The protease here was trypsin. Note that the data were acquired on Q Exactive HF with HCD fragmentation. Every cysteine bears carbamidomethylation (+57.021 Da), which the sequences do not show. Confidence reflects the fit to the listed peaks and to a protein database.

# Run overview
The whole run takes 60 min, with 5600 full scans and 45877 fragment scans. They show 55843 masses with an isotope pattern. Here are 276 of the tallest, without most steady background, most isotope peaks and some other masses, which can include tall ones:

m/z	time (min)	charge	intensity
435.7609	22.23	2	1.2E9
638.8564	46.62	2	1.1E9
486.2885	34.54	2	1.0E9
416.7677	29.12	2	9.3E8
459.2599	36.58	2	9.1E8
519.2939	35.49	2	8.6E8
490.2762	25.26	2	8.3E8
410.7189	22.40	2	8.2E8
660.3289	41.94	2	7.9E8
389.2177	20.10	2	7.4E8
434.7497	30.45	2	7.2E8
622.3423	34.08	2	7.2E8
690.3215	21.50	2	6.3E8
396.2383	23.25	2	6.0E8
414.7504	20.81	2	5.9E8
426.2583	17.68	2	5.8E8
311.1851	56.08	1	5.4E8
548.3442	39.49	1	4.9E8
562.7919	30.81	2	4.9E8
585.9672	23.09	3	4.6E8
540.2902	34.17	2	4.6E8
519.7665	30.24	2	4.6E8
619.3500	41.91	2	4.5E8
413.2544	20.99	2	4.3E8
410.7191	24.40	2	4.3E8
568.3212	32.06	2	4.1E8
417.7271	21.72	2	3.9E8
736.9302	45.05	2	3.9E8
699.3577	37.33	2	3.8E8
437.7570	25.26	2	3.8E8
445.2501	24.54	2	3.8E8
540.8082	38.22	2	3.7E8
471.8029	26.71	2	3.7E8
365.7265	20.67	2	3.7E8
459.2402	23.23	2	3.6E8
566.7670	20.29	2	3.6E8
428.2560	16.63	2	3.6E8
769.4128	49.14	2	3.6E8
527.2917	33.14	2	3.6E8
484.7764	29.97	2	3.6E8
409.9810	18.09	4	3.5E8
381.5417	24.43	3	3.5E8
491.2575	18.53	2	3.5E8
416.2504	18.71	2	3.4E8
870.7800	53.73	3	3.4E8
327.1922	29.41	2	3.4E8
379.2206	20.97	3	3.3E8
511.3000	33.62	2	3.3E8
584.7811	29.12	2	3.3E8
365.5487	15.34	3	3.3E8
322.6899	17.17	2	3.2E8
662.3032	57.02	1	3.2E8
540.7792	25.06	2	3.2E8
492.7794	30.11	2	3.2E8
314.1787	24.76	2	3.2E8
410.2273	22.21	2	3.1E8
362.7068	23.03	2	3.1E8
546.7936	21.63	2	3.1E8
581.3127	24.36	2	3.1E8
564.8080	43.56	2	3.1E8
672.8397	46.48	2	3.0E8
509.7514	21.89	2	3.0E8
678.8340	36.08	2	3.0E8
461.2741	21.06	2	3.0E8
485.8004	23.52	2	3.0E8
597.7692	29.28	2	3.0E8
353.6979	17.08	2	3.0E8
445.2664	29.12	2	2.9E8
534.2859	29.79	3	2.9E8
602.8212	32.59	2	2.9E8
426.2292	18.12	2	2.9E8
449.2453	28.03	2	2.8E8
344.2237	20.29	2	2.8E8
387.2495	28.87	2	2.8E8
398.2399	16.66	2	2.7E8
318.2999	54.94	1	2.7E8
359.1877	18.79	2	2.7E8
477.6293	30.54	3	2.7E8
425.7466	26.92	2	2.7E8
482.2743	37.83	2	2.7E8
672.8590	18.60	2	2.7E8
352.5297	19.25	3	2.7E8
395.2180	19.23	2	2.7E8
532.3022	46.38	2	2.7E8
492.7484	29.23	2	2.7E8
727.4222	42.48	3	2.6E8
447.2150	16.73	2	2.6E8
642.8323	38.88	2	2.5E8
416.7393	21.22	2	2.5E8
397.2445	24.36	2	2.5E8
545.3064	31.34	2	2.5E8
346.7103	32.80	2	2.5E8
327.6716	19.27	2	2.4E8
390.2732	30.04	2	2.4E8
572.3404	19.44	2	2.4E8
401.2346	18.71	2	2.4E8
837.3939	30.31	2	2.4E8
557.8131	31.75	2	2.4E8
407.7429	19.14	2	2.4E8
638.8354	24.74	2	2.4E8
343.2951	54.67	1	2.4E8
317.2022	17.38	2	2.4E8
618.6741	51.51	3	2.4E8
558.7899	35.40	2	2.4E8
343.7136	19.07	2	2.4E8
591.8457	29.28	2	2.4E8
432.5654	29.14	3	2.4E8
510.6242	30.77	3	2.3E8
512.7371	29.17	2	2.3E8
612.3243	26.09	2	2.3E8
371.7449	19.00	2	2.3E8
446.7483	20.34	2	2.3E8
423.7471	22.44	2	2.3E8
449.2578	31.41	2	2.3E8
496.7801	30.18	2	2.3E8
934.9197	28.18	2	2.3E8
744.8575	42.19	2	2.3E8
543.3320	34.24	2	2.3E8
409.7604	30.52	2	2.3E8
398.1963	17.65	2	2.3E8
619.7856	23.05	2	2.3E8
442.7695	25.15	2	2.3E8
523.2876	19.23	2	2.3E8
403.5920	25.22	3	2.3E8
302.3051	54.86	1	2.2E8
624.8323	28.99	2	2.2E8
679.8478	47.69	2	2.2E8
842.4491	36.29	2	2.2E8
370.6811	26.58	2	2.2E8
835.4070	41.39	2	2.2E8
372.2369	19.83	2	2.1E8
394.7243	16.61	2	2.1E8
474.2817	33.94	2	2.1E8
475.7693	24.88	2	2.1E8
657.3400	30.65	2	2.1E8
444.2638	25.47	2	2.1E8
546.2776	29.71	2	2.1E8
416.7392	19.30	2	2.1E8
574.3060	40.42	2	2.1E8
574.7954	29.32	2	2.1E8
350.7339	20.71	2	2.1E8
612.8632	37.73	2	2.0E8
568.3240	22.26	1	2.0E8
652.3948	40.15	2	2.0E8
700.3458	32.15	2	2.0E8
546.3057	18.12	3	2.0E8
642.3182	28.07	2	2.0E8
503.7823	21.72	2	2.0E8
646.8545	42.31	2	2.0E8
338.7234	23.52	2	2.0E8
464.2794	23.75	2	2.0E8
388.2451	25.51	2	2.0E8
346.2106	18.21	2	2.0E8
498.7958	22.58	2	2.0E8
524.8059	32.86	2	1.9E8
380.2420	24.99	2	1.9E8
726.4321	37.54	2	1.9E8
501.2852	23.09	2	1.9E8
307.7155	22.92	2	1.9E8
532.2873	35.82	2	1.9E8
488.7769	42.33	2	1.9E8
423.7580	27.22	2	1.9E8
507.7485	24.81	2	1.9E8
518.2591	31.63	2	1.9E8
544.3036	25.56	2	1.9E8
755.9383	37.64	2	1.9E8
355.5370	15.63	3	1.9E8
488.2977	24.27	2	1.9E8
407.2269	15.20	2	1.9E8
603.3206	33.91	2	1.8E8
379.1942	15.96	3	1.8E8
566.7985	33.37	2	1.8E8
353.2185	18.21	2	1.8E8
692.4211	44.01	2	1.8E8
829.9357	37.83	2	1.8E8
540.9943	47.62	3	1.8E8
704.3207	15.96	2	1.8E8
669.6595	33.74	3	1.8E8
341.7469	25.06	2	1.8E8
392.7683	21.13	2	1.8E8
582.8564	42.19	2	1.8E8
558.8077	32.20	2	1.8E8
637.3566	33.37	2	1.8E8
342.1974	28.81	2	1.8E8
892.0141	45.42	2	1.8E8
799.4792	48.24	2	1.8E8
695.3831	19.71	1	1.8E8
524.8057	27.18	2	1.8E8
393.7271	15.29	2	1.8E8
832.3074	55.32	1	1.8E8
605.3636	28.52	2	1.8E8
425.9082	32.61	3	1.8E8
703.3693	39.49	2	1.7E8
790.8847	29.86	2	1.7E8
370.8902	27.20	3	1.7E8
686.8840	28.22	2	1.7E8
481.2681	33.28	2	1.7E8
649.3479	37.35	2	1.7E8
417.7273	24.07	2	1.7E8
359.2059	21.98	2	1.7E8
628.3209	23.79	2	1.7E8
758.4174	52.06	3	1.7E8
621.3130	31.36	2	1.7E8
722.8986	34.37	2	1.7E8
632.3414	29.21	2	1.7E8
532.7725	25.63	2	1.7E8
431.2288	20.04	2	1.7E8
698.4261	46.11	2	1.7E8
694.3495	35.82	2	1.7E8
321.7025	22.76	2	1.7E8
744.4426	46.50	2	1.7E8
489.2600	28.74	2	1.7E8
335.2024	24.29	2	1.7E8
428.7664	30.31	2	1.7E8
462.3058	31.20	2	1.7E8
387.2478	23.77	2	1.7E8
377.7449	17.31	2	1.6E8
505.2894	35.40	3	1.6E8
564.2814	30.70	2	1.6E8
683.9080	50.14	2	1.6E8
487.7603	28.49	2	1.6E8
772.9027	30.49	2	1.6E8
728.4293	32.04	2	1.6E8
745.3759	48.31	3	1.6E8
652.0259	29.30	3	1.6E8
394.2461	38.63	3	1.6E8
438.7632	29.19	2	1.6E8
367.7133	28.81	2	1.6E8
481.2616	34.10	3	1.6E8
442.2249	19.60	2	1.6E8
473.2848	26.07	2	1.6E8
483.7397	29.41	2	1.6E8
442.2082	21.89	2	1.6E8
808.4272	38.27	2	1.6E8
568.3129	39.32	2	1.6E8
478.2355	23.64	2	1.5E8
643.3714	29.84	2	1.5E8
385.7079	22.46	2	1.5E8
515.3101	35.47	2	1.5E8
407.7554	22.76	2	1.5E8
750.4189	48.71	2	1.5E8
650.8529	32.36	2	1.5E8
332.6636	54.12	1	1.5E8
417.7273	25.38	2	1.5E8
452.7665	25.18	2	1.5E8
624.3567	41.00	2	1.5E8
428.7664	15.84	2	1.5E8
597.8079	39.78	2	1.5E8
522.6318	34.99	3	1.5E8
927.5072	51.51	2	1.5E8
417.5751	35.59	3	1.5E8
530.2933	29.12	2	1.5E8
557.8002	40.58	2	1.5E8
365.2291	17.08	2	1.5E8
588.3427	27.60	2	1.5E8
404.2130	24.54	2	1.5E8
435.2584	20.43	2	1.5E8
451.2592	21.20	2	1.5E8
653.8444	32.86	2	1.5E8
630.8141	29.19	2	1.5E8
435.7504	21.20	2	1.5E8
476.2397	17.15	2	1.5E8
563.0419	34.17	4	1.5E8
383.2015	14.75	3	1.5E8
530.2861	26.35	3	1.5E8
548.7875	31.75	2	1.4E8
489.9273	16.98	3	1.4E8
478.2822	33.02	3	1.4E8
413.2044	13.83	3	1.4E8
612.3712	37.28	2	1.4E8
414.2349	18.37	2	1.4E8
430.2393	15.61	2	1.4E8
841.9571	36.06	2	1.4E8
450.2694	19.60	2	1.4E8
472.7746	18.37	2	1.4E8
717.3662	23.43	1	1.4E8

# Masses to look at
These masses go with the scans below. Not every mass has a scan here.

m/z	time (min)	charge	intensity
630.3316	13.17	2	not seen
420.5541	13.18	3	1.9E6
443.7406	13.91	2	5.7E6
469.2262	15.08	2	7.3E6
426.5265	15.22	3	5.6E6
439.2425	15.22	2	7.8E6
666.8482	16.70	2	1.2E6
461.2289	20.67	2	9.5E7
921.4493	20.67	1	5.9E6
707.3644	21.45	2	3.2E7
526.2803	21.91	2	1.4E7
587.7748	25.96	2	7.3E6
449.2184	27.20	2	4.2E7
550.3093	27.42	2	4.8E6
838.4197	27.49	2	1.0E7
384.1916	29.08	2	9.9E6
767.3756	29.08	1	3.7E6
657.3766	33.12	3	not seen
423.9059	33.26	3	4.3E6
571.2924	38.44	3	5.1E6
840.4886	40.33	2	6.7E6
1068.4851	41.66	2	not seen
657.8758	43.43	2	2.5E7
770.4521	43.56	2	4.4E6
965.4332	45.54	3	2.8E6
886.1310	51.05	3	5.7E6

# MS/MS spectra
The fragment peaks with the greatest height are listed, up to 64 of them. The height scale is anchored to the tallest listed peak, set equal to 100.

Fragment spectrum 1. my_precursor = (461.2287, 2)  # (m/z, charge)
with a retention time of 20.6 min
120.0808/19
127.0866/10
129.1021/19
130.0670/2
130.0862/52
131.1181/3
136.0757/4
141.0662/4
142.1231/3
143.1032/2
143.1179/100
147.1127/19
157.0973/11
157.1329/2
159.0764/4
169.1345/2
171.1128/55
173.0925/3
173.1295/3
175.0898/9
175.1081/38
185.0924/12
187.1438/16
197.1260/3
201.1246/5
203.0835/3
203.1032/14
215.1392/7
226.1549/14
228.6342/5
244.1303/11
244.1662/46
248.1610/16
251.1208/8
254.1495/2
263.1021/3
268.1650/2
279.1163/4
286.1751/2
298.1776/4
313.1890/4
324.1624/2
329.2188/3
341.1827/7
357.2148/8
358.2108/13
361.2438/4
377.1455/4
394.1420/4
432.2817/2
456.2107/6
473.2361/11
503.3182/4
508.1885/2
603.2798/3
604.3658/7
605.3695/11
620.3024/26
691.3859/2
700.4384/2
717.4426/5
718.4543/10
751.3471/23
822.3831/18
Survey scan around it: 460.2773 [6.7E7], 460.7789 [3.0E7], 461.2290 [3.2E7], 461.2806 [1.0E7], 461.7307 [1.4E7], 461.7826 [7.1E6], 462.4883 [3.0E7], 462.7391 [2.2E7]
Assignment: VAMFDNPK
Assignment confidence: 99%
Fragment matches:
  147.11 y1
  244.17 y2
  358.21 y3
  473.24 y4
  620.30 y5
  751.35 y6
  822.38 y7
  171.11 b2
  129.10 y1-H2O
  130.09 y1-NH3
  226.15 y2-H2O
  341.18 y3-NH3
  456.21 y4-NH3
  603.28 y5-NH3
  143.12 a2
  175.09 AM-CO internal
  203.08 AM internal
  251.12 MF-CO internal
  263.10 FD internal
  279.12 MF internal
  377.15 FDN internal
  394.14 MFD internal
  508.19 MFDN internal
  120.08 imm(F)

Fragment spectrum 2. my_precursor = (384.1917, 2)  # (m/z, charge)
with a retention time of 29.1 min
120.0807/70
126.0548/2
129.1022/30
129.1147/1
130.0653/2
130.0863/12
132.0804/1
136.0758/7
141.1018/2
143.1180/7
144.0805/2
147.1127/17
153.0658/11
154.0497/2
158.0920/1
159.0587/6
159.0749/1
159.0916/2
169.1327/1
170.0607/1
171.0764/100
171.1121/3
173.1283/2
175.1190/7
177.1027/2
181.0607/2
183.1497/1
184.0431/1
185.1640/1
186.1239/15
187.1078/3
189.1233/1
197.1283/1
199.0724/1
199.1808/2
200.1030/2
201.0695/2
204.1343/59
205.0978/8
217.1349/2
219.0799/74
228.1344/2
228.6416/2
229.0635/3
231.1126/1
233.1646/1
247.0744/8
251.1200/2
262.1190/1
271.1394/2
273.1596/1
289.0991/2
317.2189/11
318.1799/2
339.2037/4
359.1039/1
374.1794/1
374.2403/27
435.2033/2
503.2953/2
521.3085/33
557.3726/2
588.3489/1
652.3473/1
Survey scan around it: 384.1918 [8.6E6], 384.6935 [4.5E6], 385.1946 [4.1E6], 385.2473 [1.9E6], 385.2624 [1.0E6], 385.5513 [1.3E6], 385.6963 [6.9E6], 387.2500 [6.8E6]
Assignment: DMFGLGK
Assignment confidence: 99%
Fragment matches:
  147.11 y1
  204.13 y2
  317.22 y3
  374.24 y4
  521.31 y5
  652.35 y6
  247.07 b2
  129.10 y1-H2O
  130.09 y1-NH3
  186.12 y2-H2O
  187.11 y2-NH3
  229.06 b2-H2O
  219.08 a2
  143.12 GL-CO internal
  171.11 GL internal
  177.10 FG-CO internal
  205.10 FG internal
  228.13 GLG internal
  318.18 FGL internal
  120.08 imm(F)

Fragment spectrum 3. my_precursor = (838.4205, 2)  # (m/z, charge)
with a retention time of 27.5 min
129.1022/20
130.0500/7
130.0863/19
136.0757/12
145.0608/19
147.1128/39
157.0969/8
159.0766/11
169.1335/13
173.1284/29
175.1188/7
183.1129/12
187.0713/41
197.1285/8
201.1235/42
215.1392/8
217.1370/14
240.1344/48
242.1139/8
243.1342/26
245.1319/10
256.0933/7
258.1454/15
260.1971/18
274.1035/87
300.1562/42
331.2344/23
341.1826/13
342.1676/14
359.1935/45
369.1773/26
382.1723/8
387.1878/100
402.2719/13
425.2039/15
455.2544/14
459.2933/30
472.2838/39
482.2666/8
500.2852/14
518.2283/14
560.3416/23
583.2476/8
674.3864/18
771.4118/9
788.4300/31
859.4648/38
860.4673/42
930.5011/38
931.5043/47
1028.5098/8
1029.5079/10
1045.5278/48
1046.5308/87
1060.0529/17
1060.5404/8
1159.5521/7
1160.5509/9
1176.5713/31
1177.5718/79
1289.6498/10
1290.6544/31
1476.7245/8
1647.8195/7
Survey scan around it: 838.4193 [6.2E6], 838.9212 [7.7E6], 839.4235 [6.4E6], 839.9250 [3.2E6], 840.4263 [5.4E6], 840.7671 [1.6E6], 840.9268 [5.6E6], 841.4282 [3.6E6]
Assignment: LSGELMDAANNTGAAIK
Assignment confidence: 99%
Fragment matches:
  147.11 y1
  260.20 y2
  331.23 y3
  402.27 y4
  459.29 y5
  560.34 y6
  674.39 y7
  788.43 y8
  859.46 y9
  930.50 y10
  1045.53 y11
  1176.57 y12
  1289.65 y13
  201.12 b2
  258.15 b3
  387.19 b4
  129.10 y1-H2O
  130.09 y1-NH3
  1028.51 y11-NH3
  1159.55 y12-NH3
  183.11 b2-H2O
  240.13 b3-H2O
  369.18 b4-H2O
  482.27 b5-H2O
  173.13 a2
  359.19 a4
  145.06 SG internal
  159.08 TG internal
  187.07 GE internal
  215.14 EL-CO internal
  217.14 LM-CO internal
  243.13 EL internal
  245.13 LM internal
  256.09 SGE-H2O internal
  274.10 SGE internal
  300.16 GEL internal
  1029.51 y11-NH3 M+1
  1160.55 y12-NH3 M+1

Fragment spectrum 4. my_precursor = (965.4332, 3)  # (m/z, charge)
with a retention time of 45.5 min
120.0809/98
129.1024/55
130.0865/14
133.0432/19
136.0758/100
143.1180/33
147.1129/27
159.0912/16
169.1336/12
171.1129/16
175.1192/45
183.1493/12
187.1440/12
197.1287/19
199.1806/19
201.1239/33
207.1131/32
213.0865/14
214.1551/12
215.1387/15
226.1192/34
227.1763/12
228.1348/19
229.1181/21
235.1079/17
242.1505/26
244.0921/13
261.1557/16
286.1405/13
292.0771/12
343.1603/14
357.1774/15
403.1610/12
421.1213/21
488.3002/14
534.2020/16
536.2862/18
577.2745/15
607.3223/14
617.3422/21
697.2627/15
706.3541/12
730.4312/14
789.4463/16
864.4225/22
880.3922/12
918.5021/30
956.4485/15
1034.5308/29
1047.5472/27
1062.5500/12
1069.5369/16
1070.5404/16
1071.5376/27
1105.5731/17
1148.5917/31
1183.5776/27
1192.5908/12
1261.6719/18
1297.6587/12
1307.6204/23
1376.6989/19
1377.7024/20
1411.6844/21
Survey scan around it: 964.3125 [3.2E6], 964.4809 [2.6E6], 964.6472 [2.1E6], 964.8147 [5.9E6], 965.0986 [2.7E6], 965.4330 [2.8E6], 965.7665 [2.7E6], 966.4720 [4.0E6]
Assignment: MCELYPDTFACVVDSAGIEQAFQNK picked at isotope +1
Assignment confidence: 99%
Fragment matches:
  147.11 y1
  261.16 y2
  536.29 y4
  607.32 y5
  864.42 y7
  1034.53 y9
  1105.57 y10
  1192.59 y11
  1307.62 y12
  292.08 b2
  421.12 b3
  534.20 b4
  697.26 b5
  129.10 y1-H2O
  130.09 y1-NH3
  242.15 AGI internal
  120.08 imm(F)
  133.04 imm(C(cam))
  136.08 imm(Y)

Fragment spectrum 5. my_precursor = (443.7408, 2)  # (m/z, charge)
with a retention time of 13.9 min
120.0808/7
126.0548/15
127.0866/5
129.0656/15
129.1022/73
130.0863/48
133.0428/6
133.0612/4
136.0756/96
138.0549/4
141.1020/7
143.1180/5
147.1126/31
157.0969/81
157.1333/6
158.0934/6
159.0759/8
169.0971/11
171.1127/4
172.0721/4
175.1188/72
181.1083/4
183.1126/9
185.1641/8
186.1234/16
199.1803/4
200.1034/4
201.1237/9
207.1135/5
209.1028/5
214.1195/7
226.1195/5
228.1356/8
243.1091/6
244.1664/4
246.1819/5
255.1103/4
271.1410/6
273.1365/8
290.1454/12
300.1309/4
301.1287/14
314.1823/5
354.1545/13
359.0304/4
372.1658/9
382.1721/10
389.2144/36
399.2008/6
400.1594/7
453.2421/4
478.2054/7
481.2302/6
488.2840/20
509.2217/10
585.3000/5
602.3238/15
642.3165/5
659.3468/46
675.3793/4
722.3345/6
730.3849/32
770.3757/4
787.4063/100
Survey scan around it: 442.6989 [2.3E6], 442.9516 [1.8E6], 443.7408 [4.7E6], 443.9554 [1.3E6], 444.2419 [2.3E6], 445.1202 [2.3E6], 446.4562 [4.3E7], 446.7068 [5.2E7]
Assignment: VGAGNVVDR
Assignment confidence: 99%
Fragment matches:
  175.12 y1
  290.15 y2
  389.21 y3
  488.28 y4
  602.32 y5
  659.35 y6
  730.38 y7
  787.41 y8
  157.10 b2
  228.14 b3
  399.20 b5
  158.09 y1-NH3
  585.30 y5-NH3
  642.32 y6-NH3
  770.38 y8-NH3
  382.17 b5-NH3
  129.10 a2
  129.07 GA internal
  172.07 GN internal
  186.12 NV-CO internal
  214.12 NV internal
  243.11 AGN internal
  271.14 GNV internal
  300.13 GAGN internal

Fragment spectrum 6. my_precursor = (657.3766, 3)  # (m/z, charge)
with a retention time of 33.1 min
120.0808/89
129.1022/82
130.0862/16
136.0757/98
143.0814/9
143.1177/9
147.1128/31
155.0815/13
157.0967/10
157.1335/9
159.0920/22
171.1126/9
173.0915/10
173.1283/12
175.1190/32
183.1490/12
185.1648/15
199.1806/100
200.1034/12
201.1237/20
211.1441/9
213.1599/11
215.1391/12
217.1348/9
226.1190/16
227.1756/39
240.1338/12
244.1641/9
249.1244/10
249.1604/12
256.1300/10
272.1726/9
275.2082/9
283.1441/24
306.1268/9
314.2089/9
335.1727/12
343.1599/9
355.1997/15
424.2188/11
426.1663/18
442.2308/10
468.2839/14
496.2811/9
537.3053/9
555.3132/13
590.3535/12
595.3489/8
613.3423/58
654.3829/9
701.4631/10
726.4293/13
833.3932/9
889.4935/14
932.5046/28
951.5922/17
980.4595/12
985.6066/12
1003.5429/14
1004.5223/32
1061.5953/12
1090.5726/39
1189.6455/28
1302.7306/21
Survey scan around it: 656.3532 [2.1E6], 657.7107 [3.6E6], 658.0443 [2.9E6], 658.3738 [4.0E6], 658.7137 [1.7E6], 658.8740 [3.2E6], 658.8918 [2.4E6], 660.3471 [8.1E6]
Assignment: no reliable match

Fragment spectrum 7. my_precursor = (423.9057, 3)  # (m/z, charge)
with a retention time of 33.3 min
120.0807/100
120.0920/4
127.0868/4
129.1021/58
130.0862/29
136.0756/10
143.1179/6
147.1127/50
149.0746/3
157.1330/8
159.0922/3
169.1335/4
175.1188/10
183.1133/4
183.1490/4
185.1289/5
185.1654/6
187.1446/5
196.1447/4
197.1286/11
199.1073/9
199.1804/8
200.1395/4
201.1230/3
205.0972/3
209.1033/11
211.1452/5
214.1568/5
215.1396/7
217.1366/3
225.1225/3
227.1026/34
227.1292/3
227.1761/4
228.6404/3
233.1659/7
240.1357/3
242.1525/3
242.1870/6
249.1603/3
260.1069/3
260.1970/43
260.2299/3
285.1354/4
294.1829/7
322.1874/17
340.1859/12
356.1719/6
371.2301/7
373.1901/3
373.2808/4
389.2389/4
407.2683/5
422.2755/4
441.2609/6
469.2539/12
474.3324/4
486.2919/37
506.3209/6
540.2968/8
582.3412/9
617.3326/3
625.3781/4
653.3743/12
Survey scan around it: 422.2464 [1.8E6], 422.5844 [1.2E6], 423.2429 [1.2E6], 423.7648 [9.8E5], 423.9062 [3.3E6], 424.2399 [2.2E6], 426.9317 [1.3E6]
Assignment: LAHFLAMPELK
Assignment confidence: 99%
Fragment matches:
  147.11 y1
  260.20 y2
  389.24 y3
  486.29 y4
  617.33 y5
  185.13 b2
  322.19 b3
  469.25 b4
  582.34 b5
  653.37 b6
  129.10 y1-H2O
  130.09 y1-NH3
  242.19 y2-H2O
  371.23 y3-H2O
  157.13 a2
  441.26 a4
  625.38 a6
  199.11 PE-CO internal
  209.10 AH internal
  227.10 PE internal
  285.14 HF internal
  340.19 PEL internal
  356.17 AHF internal
  120.08 imm(F)

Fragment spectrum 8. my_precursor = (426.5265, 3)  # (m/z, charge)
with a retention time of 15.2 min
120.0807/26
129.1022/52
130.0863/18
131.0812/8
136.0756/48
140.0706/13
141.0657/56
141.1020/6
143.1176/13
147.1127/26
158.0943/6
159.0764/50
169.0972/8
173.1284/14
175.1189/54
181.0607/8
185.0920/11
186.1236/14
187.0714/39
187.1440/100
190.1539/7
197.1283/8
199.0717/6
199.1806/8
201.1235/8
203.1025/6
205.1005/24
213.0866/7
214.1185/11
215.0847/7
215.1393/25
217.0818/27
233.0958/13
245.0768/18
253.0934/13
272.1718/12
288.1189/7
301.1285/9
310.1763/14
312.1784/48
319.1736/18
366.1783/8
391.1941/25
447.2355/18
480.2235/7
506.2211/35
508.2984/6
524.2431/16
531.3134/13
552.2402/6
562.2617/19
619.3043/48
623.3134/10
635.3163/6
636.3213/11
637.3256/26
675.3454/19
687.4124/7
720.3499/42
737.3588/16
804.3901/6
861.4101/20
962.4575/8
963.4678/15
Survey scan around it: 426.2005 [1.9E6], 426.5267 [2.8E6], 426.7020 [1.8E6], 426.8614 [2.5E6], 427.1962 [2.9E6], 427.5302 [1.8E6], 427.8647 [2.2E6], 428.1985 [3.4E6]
Assignment: ADETGEIDHYK
Assignment confidence: 99%
Fragment matches:
  147.11 y1
  310.18 y2
  447.24 y3
  562.26 y4
  675.35 y5
  804.39 y6
  861.41 y7
  962.46 y8
  187.07 b2
  129.10 y1-H2O
  130.09 y1-NH3
  159.08 a2
  288.12 a3
  366.18 IDH internal
  136.08 imm(Y)

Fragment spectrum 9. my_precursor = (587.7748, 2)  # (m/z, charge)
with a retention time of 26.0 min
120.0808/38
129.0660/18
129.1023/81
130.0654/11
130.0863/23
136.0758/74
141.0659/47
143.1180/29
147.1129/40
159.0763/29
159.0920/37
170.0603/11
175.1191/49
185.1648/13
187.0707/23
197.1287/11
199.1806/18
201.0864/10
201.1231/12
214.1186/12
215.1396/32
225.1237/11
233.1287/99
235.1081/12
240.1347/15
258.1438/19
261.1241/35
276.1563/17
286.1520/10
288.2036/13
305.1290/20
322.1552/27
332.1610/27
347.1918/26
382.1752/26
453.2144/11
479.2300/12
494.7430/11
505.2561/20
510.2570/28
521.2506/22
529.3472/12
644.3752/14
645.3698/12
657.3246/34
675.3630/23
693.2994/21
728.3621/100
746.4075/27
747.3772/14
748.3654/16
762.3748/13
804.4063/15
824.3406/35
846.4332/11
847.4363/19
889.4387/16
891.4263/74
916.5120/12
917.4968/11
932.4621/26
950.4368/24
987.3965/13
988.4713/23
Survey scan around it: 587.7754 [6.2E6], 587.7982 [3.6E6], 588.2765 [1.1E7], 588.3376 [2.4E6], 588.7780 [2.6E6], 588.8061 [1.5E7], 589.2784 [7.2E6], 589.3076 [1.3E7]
Assignment: ADPYAFYAEK
Assignment confidence: 99%
Fragment matches:
  147.11 y1
  276.16 y2
  347.19 y3
  510.26 y4
  657.32 y5
  728.36 y6
  891.43 y7
  988.47 y8
  494.74 y8²⁺
  187.07 b2
  129.10 y1-H2O
  130.09 y1-NH3
  258.14 y2-H2O
  159.08 a2
  332.16 PYA internal
  382.18 YAF internal
  453.21 AFYA internal
  479.23 PYAF internal
  120.08 imm(F)
  136.08 imm(Y)

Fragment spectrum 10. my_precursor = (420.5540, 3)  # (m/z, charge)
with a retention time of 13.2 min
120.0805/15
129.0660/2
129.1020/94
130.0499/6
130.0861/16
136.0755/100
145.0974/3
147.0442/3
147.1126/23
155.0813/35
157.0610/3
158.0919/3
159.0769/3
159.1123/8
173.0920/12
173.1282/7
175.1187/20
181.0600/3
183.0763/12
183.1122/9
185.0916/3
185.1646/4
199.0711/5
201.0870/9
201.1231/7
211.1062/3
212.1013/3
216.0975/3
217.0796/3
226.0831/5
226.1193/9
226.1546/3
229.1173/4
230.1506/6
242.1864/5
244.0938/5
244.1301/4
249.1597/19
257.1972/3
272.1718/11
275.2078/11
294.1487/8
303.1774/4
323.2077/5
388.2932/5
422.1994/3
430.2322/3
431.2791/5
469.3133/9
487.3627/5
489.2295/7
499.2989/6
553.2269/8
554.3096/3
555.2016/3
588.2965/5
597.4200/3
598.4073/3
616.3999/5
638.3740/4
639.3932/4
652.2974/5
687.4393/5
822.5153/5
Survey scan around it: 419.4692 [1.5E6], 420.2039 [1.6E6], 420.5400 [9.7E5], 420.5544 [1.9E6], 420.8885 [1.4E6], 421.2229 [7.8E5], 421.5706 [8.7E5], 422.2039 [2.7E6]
Assignment: EAENEAEVIKK
Assignment confidence: 99%
Fragment matches:
  147.11 y1
  275.21 y2
  388.29 y3
  487.36 y4
  616.40 y5
  687.44 y6
  201.09 b2
  129.10 y1-H2O
  130.09 y1-NH3
  257.20 y2-H2O
  183.08 b2-H2O
  555.20 b5-H2O
  173.09 a2

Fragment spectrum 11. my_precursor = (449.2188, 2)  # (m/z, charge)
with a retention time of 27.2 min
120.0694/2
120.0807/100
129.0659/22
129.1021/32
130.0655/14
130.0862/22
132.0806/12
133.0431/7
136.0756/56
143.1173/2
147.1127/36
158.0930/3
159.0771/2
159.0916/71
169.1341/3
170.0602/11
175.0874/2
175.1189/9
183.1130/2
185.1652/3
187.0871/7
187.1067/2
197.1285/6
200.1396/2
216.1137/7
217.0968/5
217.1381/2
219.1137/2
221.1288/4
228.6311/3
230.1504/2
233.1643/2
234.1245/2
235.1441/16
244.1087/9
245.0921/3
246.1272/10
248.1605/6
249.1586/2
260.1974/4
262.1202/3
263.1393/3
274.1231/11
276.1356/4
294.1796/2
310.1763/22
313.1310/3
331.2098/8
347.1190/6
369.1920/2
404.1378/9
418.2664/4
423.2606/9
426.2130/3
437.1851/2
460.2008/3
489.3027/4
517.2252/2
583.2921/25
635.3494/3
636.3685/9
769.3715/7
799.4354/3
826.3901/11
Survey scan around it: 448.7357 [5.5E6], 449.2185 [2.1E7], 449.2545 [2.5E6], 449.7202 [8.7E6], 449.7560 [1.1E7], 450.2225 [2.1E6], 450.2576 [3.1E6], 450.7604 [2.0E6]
Assignment: AGWCLYK
Assignment confidence: 99%
Fragment matches:
  147.11 y1
  310.18 y2
  423.26 y3
  583.29 y4
  769.37 y5
  826.39 y6
  129.07 b2
  129.10 y1-H2O
  130.09 y1-NH3
  216.11 GW-CO internal
  244.11 GW internal
  246.13 CL-CO internal
  274.12 CL internal
  347.12 WC internal
  404.14 GWC internal
  437.19 CLY internal
  460.20 WCL internal
  517.23 GWCL internal
  133.04 imm(C(cam))
  136.08 imm(Y)
  159.09 imm(W)

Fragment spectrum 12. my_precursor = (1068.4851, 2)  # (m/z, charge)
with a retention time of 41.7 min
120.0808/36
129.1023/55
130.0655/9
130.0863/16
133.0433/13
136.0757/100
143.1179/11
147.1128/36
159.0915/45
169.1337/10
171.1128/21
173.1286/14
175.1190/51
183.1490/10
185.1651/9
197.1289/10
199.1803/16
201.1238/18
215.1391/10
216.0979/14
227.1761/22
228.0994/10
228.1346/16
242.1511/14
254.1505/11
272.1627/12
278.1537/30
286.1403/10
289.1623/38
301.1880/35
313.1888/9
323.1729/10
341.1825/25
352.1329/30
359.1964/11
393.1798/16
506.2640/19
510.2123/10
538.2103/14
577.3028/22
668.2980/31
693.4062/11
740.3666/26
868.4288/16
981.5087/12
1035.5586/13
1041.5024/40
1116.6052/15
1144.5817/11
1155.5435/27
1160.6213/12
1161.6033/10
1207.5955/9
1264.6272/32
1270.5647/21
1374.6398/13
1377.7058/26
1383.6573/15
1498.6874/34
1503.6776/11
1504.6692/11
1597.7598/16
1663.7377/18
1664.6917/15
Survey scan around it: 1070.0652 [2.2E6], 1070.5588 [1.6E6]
Assignment: MGYWVDLDNPYITYDNR picked at isotope +1
Assignment confidence: 99%
Fragment matches:
  175.12 y1
  289.16 y2
  668.30 y5
  1041.50 y8
  1155.54 y9
  1270.56 y10
  1383.66 y11
  1498.69 y12
  1597.76 y13
  352.13 b3
  538.21 b4
  136.08 imm(Y)
  159.09 imm(W)

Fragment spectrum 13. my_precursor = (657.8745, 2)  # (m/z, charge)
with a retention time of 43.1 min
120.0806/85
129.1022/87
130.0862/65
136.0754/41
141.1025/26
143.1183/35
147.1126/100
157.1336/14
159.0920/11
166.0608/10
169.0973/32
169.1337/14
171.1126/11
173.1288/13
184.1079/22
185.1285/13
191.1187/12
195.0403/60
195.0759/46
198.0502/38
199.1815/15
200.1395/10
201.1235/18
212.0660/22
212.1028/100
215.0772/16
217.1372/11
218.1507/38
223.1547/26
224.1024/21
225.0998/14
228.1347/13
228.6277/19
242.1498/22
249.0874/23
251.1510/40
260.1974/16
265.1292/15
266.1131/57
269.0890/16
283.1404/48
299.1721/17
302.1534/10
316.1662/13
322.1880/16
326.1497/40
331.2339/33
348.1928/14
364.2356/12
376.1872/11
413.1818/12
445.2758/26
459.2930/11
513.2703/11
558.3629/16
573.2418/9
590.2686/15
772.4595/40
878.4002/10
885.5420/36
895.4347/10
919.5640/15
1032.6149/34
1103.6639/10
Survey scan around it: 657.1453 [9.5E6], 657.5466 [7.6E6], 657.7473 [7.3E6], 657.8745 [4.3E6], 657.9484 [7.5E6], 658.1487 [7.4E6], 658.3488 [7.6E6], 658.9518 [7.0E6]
Assignment: NPAFLDVINAIK
Assignment confidence: 99%
Fragment matches:
  147.11 y1
  260.20 y2
  331.23 y3
  445.28 y4
  558.36 y5
  772.46 y7
  885.54 y8
  1032.61 y9
  1103.66 y10
  212.10 b2
  283.14 b3
  129.10 y1-H2O
  130.09 y1-NH3
  195.08 b2-NH3
  265.13 b3-H2O
  266.11 b3-NH3
  413.18 b4-NH3
  184.11 a2
  141.10 PA-CO internal
  157.13 AI-CO internal
  169.10 PA internal
  185.13 AI internal
  200.14 IN-CO internal
  228.13 IN internal
  299.17 INA internal
  316.17 PAF internal
  376.19 FLD internal
  120.08 imm(F)

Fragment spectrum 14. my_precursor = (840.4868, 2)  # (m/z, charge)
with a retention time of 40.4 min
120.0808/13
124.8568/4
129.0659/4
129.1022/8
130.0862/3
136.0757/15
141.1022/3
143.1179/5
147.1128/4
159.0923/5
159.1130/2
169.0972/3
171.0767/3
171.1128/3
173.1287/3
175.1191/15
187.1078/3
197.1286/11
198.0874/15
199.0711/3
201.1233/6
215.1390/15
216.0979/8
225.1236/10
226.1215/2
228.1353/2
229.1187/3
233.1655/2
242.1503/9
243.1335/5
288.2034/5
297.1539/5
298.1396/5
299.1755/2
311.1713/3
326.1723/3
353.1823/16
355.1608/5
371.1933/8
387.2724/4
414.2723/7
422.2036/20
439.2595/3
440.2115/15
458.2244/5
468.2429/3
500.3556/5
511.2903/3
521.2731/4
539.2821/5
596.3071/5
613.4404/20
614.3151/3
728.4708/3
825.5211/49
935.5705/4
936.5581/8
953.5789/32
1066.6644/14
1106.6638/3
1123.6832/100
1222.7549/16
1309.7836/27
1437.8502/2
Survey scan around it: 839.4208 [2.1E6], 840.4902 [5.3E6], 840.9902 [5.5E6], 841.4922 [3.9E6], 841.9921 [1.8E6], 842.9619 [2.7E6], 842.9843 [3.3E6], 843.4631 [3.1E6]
Assignment: ELQSVGIQPDILVLR
Assignment confidence: 99%
Fragment matches:
  175.12 y1
  288.20 y2
  387.27 y3
  500.36 y4
  613.44 y5
  728.47 y6
  825.52 y7
  953.58 y8
  1066.66 y9
  1123.68 y10
  1222.75 y11
  1309.78 y12
  1437.85 y13
  243.13 b2
  371.19 b3
  458.22 b4
  614.32 b6
  935.57 y8-H2O
  936.56 y8-NH3
  1106.66 y10-NH3
  225.12 b2-H2O
  353.18 b3-H2O
  440.21 b4-H2O
  539.28 b5-H2O
  596.31 b6-H2O
  215.14 a2
  143.12 GI-CO internal
  159.11 SV-CO internal
  169.10 SV-H2O internal
  171.11 GI internal
  187.11 SV internal
  198.09 QS-H2O internal
  201.12 DI-CO internal
  216.10 QS internal
  229.12 DI internal
  242.15 LQ internal
  326.17 PDI internal

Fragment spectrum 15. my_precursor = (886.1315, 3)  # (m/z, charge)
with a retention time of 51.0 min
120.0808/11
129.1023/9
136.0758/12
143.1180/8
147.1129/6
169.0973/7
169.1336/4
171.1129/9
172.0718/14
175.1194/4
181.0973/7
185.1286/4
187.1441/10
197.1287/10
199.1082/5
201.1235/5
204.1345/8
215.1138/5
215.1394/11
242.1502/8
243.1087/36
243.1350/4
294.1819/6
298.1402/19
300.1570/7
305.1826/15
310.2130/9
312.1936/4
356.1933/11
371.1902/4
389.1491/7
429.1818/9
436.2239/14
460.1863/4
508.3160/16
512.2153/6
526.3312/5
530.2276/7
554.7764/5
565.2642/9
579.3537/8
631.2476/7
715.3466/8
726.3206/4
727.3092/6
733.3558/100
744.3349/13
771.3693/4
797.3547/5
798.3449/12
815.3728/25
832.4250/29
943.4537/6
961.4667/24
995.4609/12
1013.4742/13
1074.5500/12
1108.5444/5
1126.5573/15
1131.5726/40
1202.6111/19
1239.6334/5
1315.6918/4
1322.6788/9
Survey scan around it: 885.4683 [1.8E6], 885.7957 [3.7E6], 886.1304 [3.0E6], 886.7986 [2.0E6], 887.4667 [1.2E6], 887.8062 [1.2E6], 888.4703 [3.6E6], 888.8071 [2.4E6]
Assignment: NGALCDIAPTLLTLAGLEVPAEMTGK picked at isotope +1
Assignment confidence: 99%
Fragment matches:
  147.11 y1
  204.13 y2
  305.18 y3
  436.22 y4
  565.26 y5
  733.36 y7
  832.43 y8
  961.47 y9
  1074.55 y10
  1131.57 y11
  1202.61 y12
  1315.69 y13
  172.07 b2
  243.11 b3
  356.19 b4
  631.25 b6
  744.33 b7
  815.37 b8
  1013.47 b10
  1126.56 b11
  1239.63 b12
  129.10 y1-H2O
  715.35 y7-H2O
  943.45 y9-H2O
  726.32 b7-H2O
  727.31 b7-NH3
  797.35 b8-H2O
  798.34 b8-NH3
  995.46 b10-H2O
  1108.54 b11-H2O
  1322.68 b13-H2O
  215.11 a3
  143.12 GL-CO internal
  169.10 AP internal
  169.13 VP-CO internal
  171.11 GL internal
  181.10 PT-H2O internal
  185.13 AL internal
  187.14 TL-CO internal
  197.13 VP internal
  199.11 PT internal
  215.14 TL internal
  242.15 GAL internal
  243.14 LE internal
  294.18 PTL-H2O internal
  298.14 PAE internal
  300.16 DIA internal
  312.19 PTL internal
  371.19 AGLE internal
  389.15 LCD internal
  429.18 PAEM internal
  460.19 ALCD internal
  530.23 PAEMT internal

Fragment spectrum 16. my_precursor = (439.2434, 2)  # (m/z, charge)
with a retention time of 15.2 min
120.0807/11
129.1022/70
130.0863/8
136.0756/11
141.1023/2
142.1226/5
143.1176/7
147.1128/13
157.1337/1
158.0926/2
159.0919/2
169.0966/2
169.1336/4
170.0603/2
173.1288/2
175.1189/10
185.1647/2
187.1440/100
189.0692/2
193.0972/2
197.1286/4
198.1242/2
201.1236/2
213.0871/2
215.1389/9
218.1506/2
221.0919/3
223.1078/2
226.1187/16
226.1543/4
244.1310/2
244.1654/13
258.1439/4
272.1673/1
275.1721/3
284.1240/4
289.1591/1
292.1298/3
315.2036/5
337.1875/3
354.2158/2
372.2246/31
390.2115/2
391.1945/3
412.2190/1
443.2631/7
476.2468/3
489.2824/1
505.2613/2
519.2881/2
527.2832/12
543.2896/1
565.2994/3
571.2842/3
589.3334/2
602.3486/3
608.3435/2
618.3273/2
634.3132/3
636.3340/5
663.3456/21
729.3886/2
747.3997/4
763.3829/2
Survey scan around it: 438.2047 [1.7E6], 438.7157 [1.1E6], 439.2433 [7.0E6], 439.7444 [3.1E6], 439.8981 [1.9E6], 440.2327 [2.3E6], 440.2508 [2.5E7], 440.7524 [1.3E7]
Assignment: TIGYAPQK
Assignment confidence: 80%
Fragment matches:
  147.11 y1
  275.17 y2
  372.22 y3
  443.26 y4
  663.35 y6
  215.14 b2
  129.10 y1-H2O
  130.09 y1-NH3
  258.14 y2-NH3
  354.22 y3-H2O
  197.13 b2-H2O
  187.14 a2
  244.17 a3
  141.10 AP-CO internal
  169.10 AP internal
  193.10 GY-CO internal
  198.12 PQ-CO internal
  221.09 GY internal
  226.12 PQ internal
  292.13 GYA internal
  136.08 imm(Y)

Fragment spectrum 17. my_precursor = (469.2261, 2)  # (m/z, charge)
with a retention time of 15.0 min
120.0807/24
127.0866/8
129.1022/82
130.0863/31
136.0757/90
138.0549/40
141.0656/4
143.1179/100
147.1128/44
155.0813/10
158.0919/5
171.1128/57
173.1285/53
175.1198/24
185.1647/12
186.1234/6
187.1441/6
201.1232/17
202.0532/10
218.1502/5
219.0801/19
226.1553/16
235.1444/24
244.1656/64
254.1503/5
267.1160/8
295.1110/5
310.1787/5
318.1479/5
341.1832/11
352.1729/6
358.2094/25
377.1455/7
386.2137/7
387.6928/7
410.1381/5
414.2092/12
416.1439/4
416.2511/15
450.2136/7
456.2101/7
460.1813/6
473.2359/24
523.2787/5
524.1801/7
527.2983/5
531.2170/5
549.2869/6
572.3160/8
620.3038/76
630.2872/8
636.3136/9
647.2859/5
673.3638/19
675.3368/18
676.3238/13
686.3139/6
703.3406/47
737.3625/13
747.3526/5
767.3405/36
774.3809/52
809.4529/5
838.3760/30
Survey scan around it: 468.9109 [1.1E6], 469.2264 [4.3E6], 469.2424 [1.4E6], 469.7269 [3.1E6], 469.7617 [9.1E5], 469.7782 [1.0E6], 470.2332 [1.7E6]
Relative to scan 1, the neutral mass is about 15.99 Da heavier. Recurring here: that scan's b2, y1, y2, y3, y4 and y5. Shifted by that mass: scan 1's y6 to 767.34, y7 to 838.38.
Assignment: VAM[Oxidation]FDNPK
Assignment confidence: 99%
Fragment matches:
  147.11 y1
  244.17 y2
  358.21 y3
  473.24 y4
  620.30 y5
  767.34 y6
  838.38 y7
  171.11 b2
  318.15 b3
  129.10 y1-H2O
  130.09 y1-NH3
  226.16 y2-H2O
  341.18 y3-NH3
  456.21 y4-NH3
  703.34 y6-CH4SO
  774.38 y7-CH4SO
  254.15 b3-CH4SO
  630.29 b6-CH4SO
  143.12 a2
  219.08 AM[Oxidation] internal
  267.12 M[Oxidation]F-CO internal
  295.11 M[Oxidation]F internal
  377.15 FDN internal
  410.14 M[Oxidation]FD internal
  524.18 M[Oxidation]FDN internal
  120.08 imm(F)

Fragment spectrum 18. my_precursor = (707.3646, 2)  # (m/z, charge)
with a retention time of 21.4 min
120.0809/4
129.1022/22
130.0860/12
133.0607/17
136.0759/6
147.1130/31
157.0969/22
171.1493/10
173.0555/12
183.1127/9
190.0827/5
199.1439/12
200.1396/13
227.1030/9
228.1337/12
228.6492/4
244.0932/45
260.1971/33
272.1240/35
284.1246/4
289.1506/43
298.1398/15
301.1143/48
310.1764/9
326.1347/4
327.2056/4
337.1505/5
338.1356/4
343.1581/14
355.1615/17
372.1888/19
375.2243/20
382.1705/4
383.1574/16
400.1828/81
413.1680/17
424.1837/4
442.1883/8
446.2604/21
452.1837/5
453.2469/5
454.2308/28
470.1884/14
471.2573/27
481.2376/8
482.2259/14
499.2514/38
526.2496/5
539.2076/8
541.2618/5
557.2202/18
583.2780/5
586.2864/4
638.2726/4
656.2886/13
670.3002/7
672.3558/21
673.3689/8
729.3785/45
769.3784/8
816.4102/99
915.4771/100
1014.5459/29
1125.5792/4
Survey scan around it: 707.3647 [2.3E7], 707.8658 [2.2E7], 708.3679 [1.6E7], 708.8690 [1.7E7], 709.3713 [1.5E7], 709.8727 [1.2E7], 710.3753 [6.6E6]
Assignment: VGDQVVSGPEADIK
Assignment confidence: 99%
Fragment matches:
  147.11 y1
  260.20 y2
  375.22 y3
  446.26 y4
  672.36 y6
  729.38 y7
  816.41 y8
  915.48 y9
  1014.55 y10
  157.10 b2
  272.12 b3
  400.18 b4
  499.25 b5
  130.09 y1-NH3
  1125.58 y11-NH3
  382.17 b4-H2O
  383.16 b4-NH3
  481.24 b5-H2O
  482.23 b5-NH3
  129.10 a2
  372.19 a4
  471.26 a5
  171.15 VV-CO internal
  173.06 GD internal
  199.14 VV internal
  200.14 QV-CO internal
  227.10 PE internal
  228.13 QV internal
  244.09 DQ internal
  284.12 GPE internal
  298.14 PEA internal
  301.11 GDQ internal
  327.21 QVV internal
  355.16 GPEA internal
  413.17 PEAD internal
  526.25 PEADI internal

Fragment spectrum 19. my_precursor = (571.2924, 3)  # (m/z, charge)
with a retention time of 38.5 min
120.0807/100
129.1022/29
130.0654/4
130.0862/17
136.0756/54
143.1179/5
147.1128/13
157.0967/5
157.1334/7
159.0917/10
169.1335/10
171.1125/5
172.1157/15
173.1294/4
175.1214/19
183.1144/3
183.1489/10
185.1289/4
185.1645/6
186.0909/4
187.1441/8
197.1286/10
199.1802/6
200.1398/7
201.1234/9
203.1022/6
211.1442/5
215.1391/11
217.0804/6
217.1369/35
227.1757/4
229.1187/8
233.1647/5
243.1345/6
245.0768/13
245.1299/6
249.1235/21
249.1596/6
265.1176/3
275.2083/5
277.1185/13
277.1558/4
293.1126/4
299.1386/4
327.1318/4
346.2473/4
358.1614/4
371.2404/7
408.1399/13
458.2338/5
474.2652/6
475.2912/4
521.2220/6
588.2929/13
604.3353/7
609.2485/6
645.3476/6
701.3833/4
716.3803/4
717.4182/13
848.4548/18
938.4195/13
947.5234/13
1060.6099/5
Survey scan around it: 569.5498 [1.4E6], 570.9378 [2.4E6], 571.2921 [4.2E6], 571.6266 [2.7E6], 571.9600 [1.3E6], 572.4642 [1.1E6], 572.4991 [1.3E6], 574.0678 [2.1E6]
Assignment: MLDEYLVMLEEAKK
Assignment confidence: 99%
Fragment matches:
  147.11 y1
  275.21 y2
  346.25 y3
  475.29 y4
  604.34 y5
  717.42 y6
  848.45 y7
  947.52 y8
  474.27 y8²⁺
  1060.61 y9
  245.13 b2
  129.10 y1-H2O
  130.09 y1-NH3
  217.14 a2
  358.16 LDE internal
  408.14 DEY internal
  521.22 LDEY internal
  136.08 imm(Y)

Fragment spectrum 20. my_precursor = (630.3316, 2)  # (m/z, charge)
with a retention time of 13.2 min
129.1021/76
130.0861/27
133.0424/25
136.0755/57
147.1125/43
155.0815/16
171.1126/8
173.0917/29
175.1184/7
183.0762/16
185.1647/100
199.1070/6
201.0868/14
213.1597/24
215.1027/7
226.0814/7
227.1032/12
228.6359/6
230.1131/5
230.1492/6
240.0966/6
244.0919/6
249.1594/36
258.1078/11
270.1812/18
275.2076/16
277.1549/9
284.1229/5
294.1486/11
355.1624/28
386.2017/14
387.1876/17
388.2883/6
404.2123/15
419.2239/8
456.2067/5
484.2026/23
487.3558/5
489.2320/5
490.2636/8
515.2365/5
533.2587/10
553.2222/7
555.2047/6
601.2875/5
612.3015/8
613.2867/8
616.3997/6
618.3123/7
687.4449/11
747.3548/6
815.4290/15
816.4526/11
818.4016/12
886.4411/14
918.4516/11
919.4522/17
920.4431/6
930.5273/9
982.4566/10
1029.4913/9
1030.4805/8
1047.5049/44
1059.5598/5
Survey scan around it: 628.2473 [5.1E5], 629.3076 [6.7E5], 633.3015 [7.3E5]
Same neutral mass as scan 10, at another charge and at about the same time. The peaks in common include that scan's b2, y1, y2, y3, y4, y5 and y6.
Assignment: EAENEAEVIKK
Assignment confidence: 90%
Fragment matches:
  147.11 y1
  275.21 y2
  388.29 y3
  487.36 y4
  616.40 y5
  687.44 y6
  930.53 y8
  1059.56 y9
  201.09 b2
  129.10 y1-H2O
  130.09 y1-NH3
  183.08 b2-H2O
  555.20 b5-H2O
  173.09 a2

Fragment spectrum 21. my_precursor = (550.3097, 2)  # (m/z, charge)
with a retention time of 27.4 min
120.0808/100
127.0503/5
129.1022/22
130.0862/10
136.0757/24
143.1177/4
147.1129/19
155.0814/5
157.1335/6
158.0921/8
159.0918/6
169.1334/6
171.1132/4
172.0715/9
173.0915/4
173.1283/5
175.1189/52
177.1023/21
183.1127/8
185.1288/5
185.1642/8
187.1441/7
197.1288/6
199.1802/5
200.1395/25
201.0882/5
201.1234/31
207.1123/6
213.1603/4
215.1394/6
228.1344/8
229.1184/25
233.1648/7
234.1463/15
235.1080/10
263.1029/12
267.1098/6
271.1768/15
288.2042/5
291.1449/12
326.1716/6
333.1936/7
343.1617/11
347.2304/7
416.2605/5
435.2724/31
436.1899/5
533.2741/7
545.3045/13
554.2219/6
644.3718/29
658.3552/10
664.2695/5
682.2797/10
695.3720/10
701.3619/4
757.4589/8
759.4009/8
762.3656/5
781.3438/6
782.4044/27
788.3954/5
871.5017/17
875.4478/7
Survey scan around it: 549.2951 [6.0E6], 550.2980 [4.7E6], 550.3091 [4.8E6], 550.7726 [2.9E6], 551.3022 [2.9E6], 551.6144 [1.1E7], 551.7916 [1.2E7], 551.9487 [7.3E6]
Assignment: VENIVEQLR
Assignment confidence: 99%
Fragment matches:
  175.12 y1
  288.20 y2
  416.26 y3
  545.30 y4
  644.37 y5
  757.46 y6
  871.50 y7
  229.12 b2
  343.16 b3
  158.09 y1-NH3
  271.18 y2-NH3
  201.12 a2
Probable co-eluting peptide: GGGFSSNFLSK, 2+, precursor 550.77. Ions: y1 147.11, b3 172.07, y2 234.15, y3 347.23, y6 695.37, y7 782.40

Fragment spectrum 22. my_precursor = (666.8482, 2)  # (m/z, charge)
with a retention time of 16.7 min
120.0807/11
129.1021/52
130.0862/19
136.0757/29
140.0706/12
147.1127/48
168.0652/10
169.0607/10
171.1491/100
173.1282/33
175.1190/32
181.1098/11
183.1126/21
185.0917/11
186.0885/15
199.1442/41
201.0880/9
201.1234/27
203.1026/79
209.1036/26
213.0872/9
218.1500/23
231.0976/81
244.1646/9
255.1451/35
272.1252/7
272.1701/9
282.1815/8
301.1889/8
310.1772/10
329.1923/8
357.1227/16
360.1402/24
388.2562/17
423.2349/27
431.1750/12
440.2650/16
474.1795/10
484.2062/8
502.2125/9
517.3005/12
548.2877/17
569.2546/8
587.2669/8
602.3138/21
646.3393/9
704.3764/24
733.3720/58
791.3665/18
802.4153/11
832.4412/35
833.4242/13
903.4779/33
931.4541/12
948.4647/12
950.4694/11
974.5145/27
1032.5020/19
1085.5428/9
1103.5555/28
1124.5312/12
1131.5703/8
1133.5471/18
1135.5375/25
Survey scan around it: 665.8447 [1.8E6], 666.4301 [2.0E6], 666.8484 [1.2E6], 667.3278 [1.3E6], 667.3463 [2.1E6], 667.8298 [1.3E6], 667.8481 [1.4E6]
Assignment: VVGQNEGVCAVAK picked at isotope +2
Assignment confidence: 99%
Fragment matches:
  147.11 y1
  218.15 y2
  388.26 y4
  548.29 y5
  704.38 y7
  833.42 y8
  199.14 b2
  129.10 y1-H2O
  130.09 y1-NH3
  201.12 y2-NH3
  171.15 a2

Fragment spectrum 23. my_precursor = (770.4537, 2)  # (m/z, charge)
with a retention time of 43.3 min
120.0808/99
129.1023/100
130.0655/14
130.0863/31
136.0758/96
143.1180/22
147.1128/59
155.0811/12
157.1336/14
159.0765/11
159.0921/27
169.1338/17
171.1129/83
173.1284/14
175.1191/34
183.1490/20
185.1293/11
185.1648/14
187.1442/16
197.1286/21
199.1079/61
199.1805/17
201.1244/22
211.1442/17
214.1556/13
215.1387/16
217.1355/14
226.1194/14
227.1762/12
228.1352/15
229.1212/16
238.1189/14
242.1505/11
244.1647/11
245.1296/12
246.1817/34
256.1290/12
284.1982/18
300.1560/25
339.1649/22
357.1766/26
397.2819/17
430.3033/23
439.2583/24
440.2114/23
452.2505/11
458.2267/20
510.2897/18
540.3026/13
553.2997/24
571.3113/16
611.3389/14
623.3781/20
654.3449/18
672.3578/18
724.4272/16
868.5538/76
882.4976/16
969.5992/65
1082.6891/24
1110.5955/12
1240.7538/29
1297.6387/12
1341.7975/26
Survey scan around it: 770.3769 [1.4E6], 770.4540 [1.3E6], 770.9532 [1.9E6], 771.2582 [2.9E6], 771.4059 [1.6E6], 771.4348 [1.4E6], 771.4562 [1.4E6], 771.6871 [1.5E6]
Assignment: TPTGTITPLLDAIVK
Assignment confidence: 98%
Fragment matches:
  147.11 y1
  246.18 y2
  430.30 y4
  868.55 y8
  969.60 y9
  1082.69 y10
  1240.75 y12
  1341.80 y13
  199.11 b2
  300.16 b3
  357.18 b4
  458.23 b5
  571.31 b6
  672.36 b7
  882.50 b9
  1110.60 b11
  129.10 y1-H2O
  130.09 y1-NH3
  339.16 b4-H2O
  440.21 b5-H2O
  553.30 b6-H2O
  654.34 b7-H2O
  171.11 a2
  157.13 AI-CO internal
  159.08 TG internal
  183.15 PL-CO internal
  185.13 AI internal
  187.14 TI-CO internal
  197.13 TI-H2O internal
  199.18 LL-CO internal
  211.14 PL internal
  215.14 TI internal
  227.18 LL internal
  238.12 PTG-H2O internal
  256.13 PTG internal
  284.20 AIV internal
  439.26 PLLD internal
  510.29 PLLDA internal
  623.38 PLLDAI internal

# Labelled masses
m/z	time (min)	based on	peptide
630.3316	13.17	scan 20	EAENEAEVIKK
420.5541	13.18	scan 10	EAENEAEVIKK
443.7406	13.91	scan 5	VGAGNVVDR
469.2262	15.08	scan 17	VAM[Oxidation]FDNPK
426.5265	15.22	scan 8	ADETGEIDHYK
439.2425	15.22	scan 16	TIGYAPQK (uncertain)
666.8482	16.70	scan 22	VVGQNEGVCAVAK picked at isotope +2
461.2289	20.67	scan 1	VAMFDNPK
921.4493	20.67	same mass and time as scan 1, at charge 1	VAMFDNPK
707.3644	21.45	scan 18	VGDQVVSGPEADIK
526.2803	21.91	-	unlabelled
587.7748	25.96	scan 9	ADPYAFYAEK
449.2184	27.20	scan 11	AGWCLYK
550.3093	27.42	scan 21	VENIVEQLR
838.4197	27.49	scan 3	LSGELMDAANNTGAAIK
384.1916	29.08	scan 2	DMFGLGK
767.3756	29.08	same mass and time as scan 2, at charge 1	DMFGLGK
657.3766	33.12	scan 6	unlabelled
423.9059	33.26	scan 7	LAHFLAMPELK
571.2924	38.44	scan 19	MLDEYLVMLEEAKK
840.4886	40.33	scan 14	ELQSVGIQPDILVLR
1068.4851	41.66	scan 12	MGYWVDLDNPYITYDNR picked at isotope +1
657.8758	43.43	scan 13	NPAFLDVINAIK
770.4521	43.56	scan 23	TPTGTITPLLDAIVK
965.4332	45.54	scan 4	MCELYPDTFACVVDSAGIEQAFQNK picked at isotope +1
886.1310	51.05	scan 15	NGALCDIAPTLLTLAGLEVPAEMTGK picked at isotope +1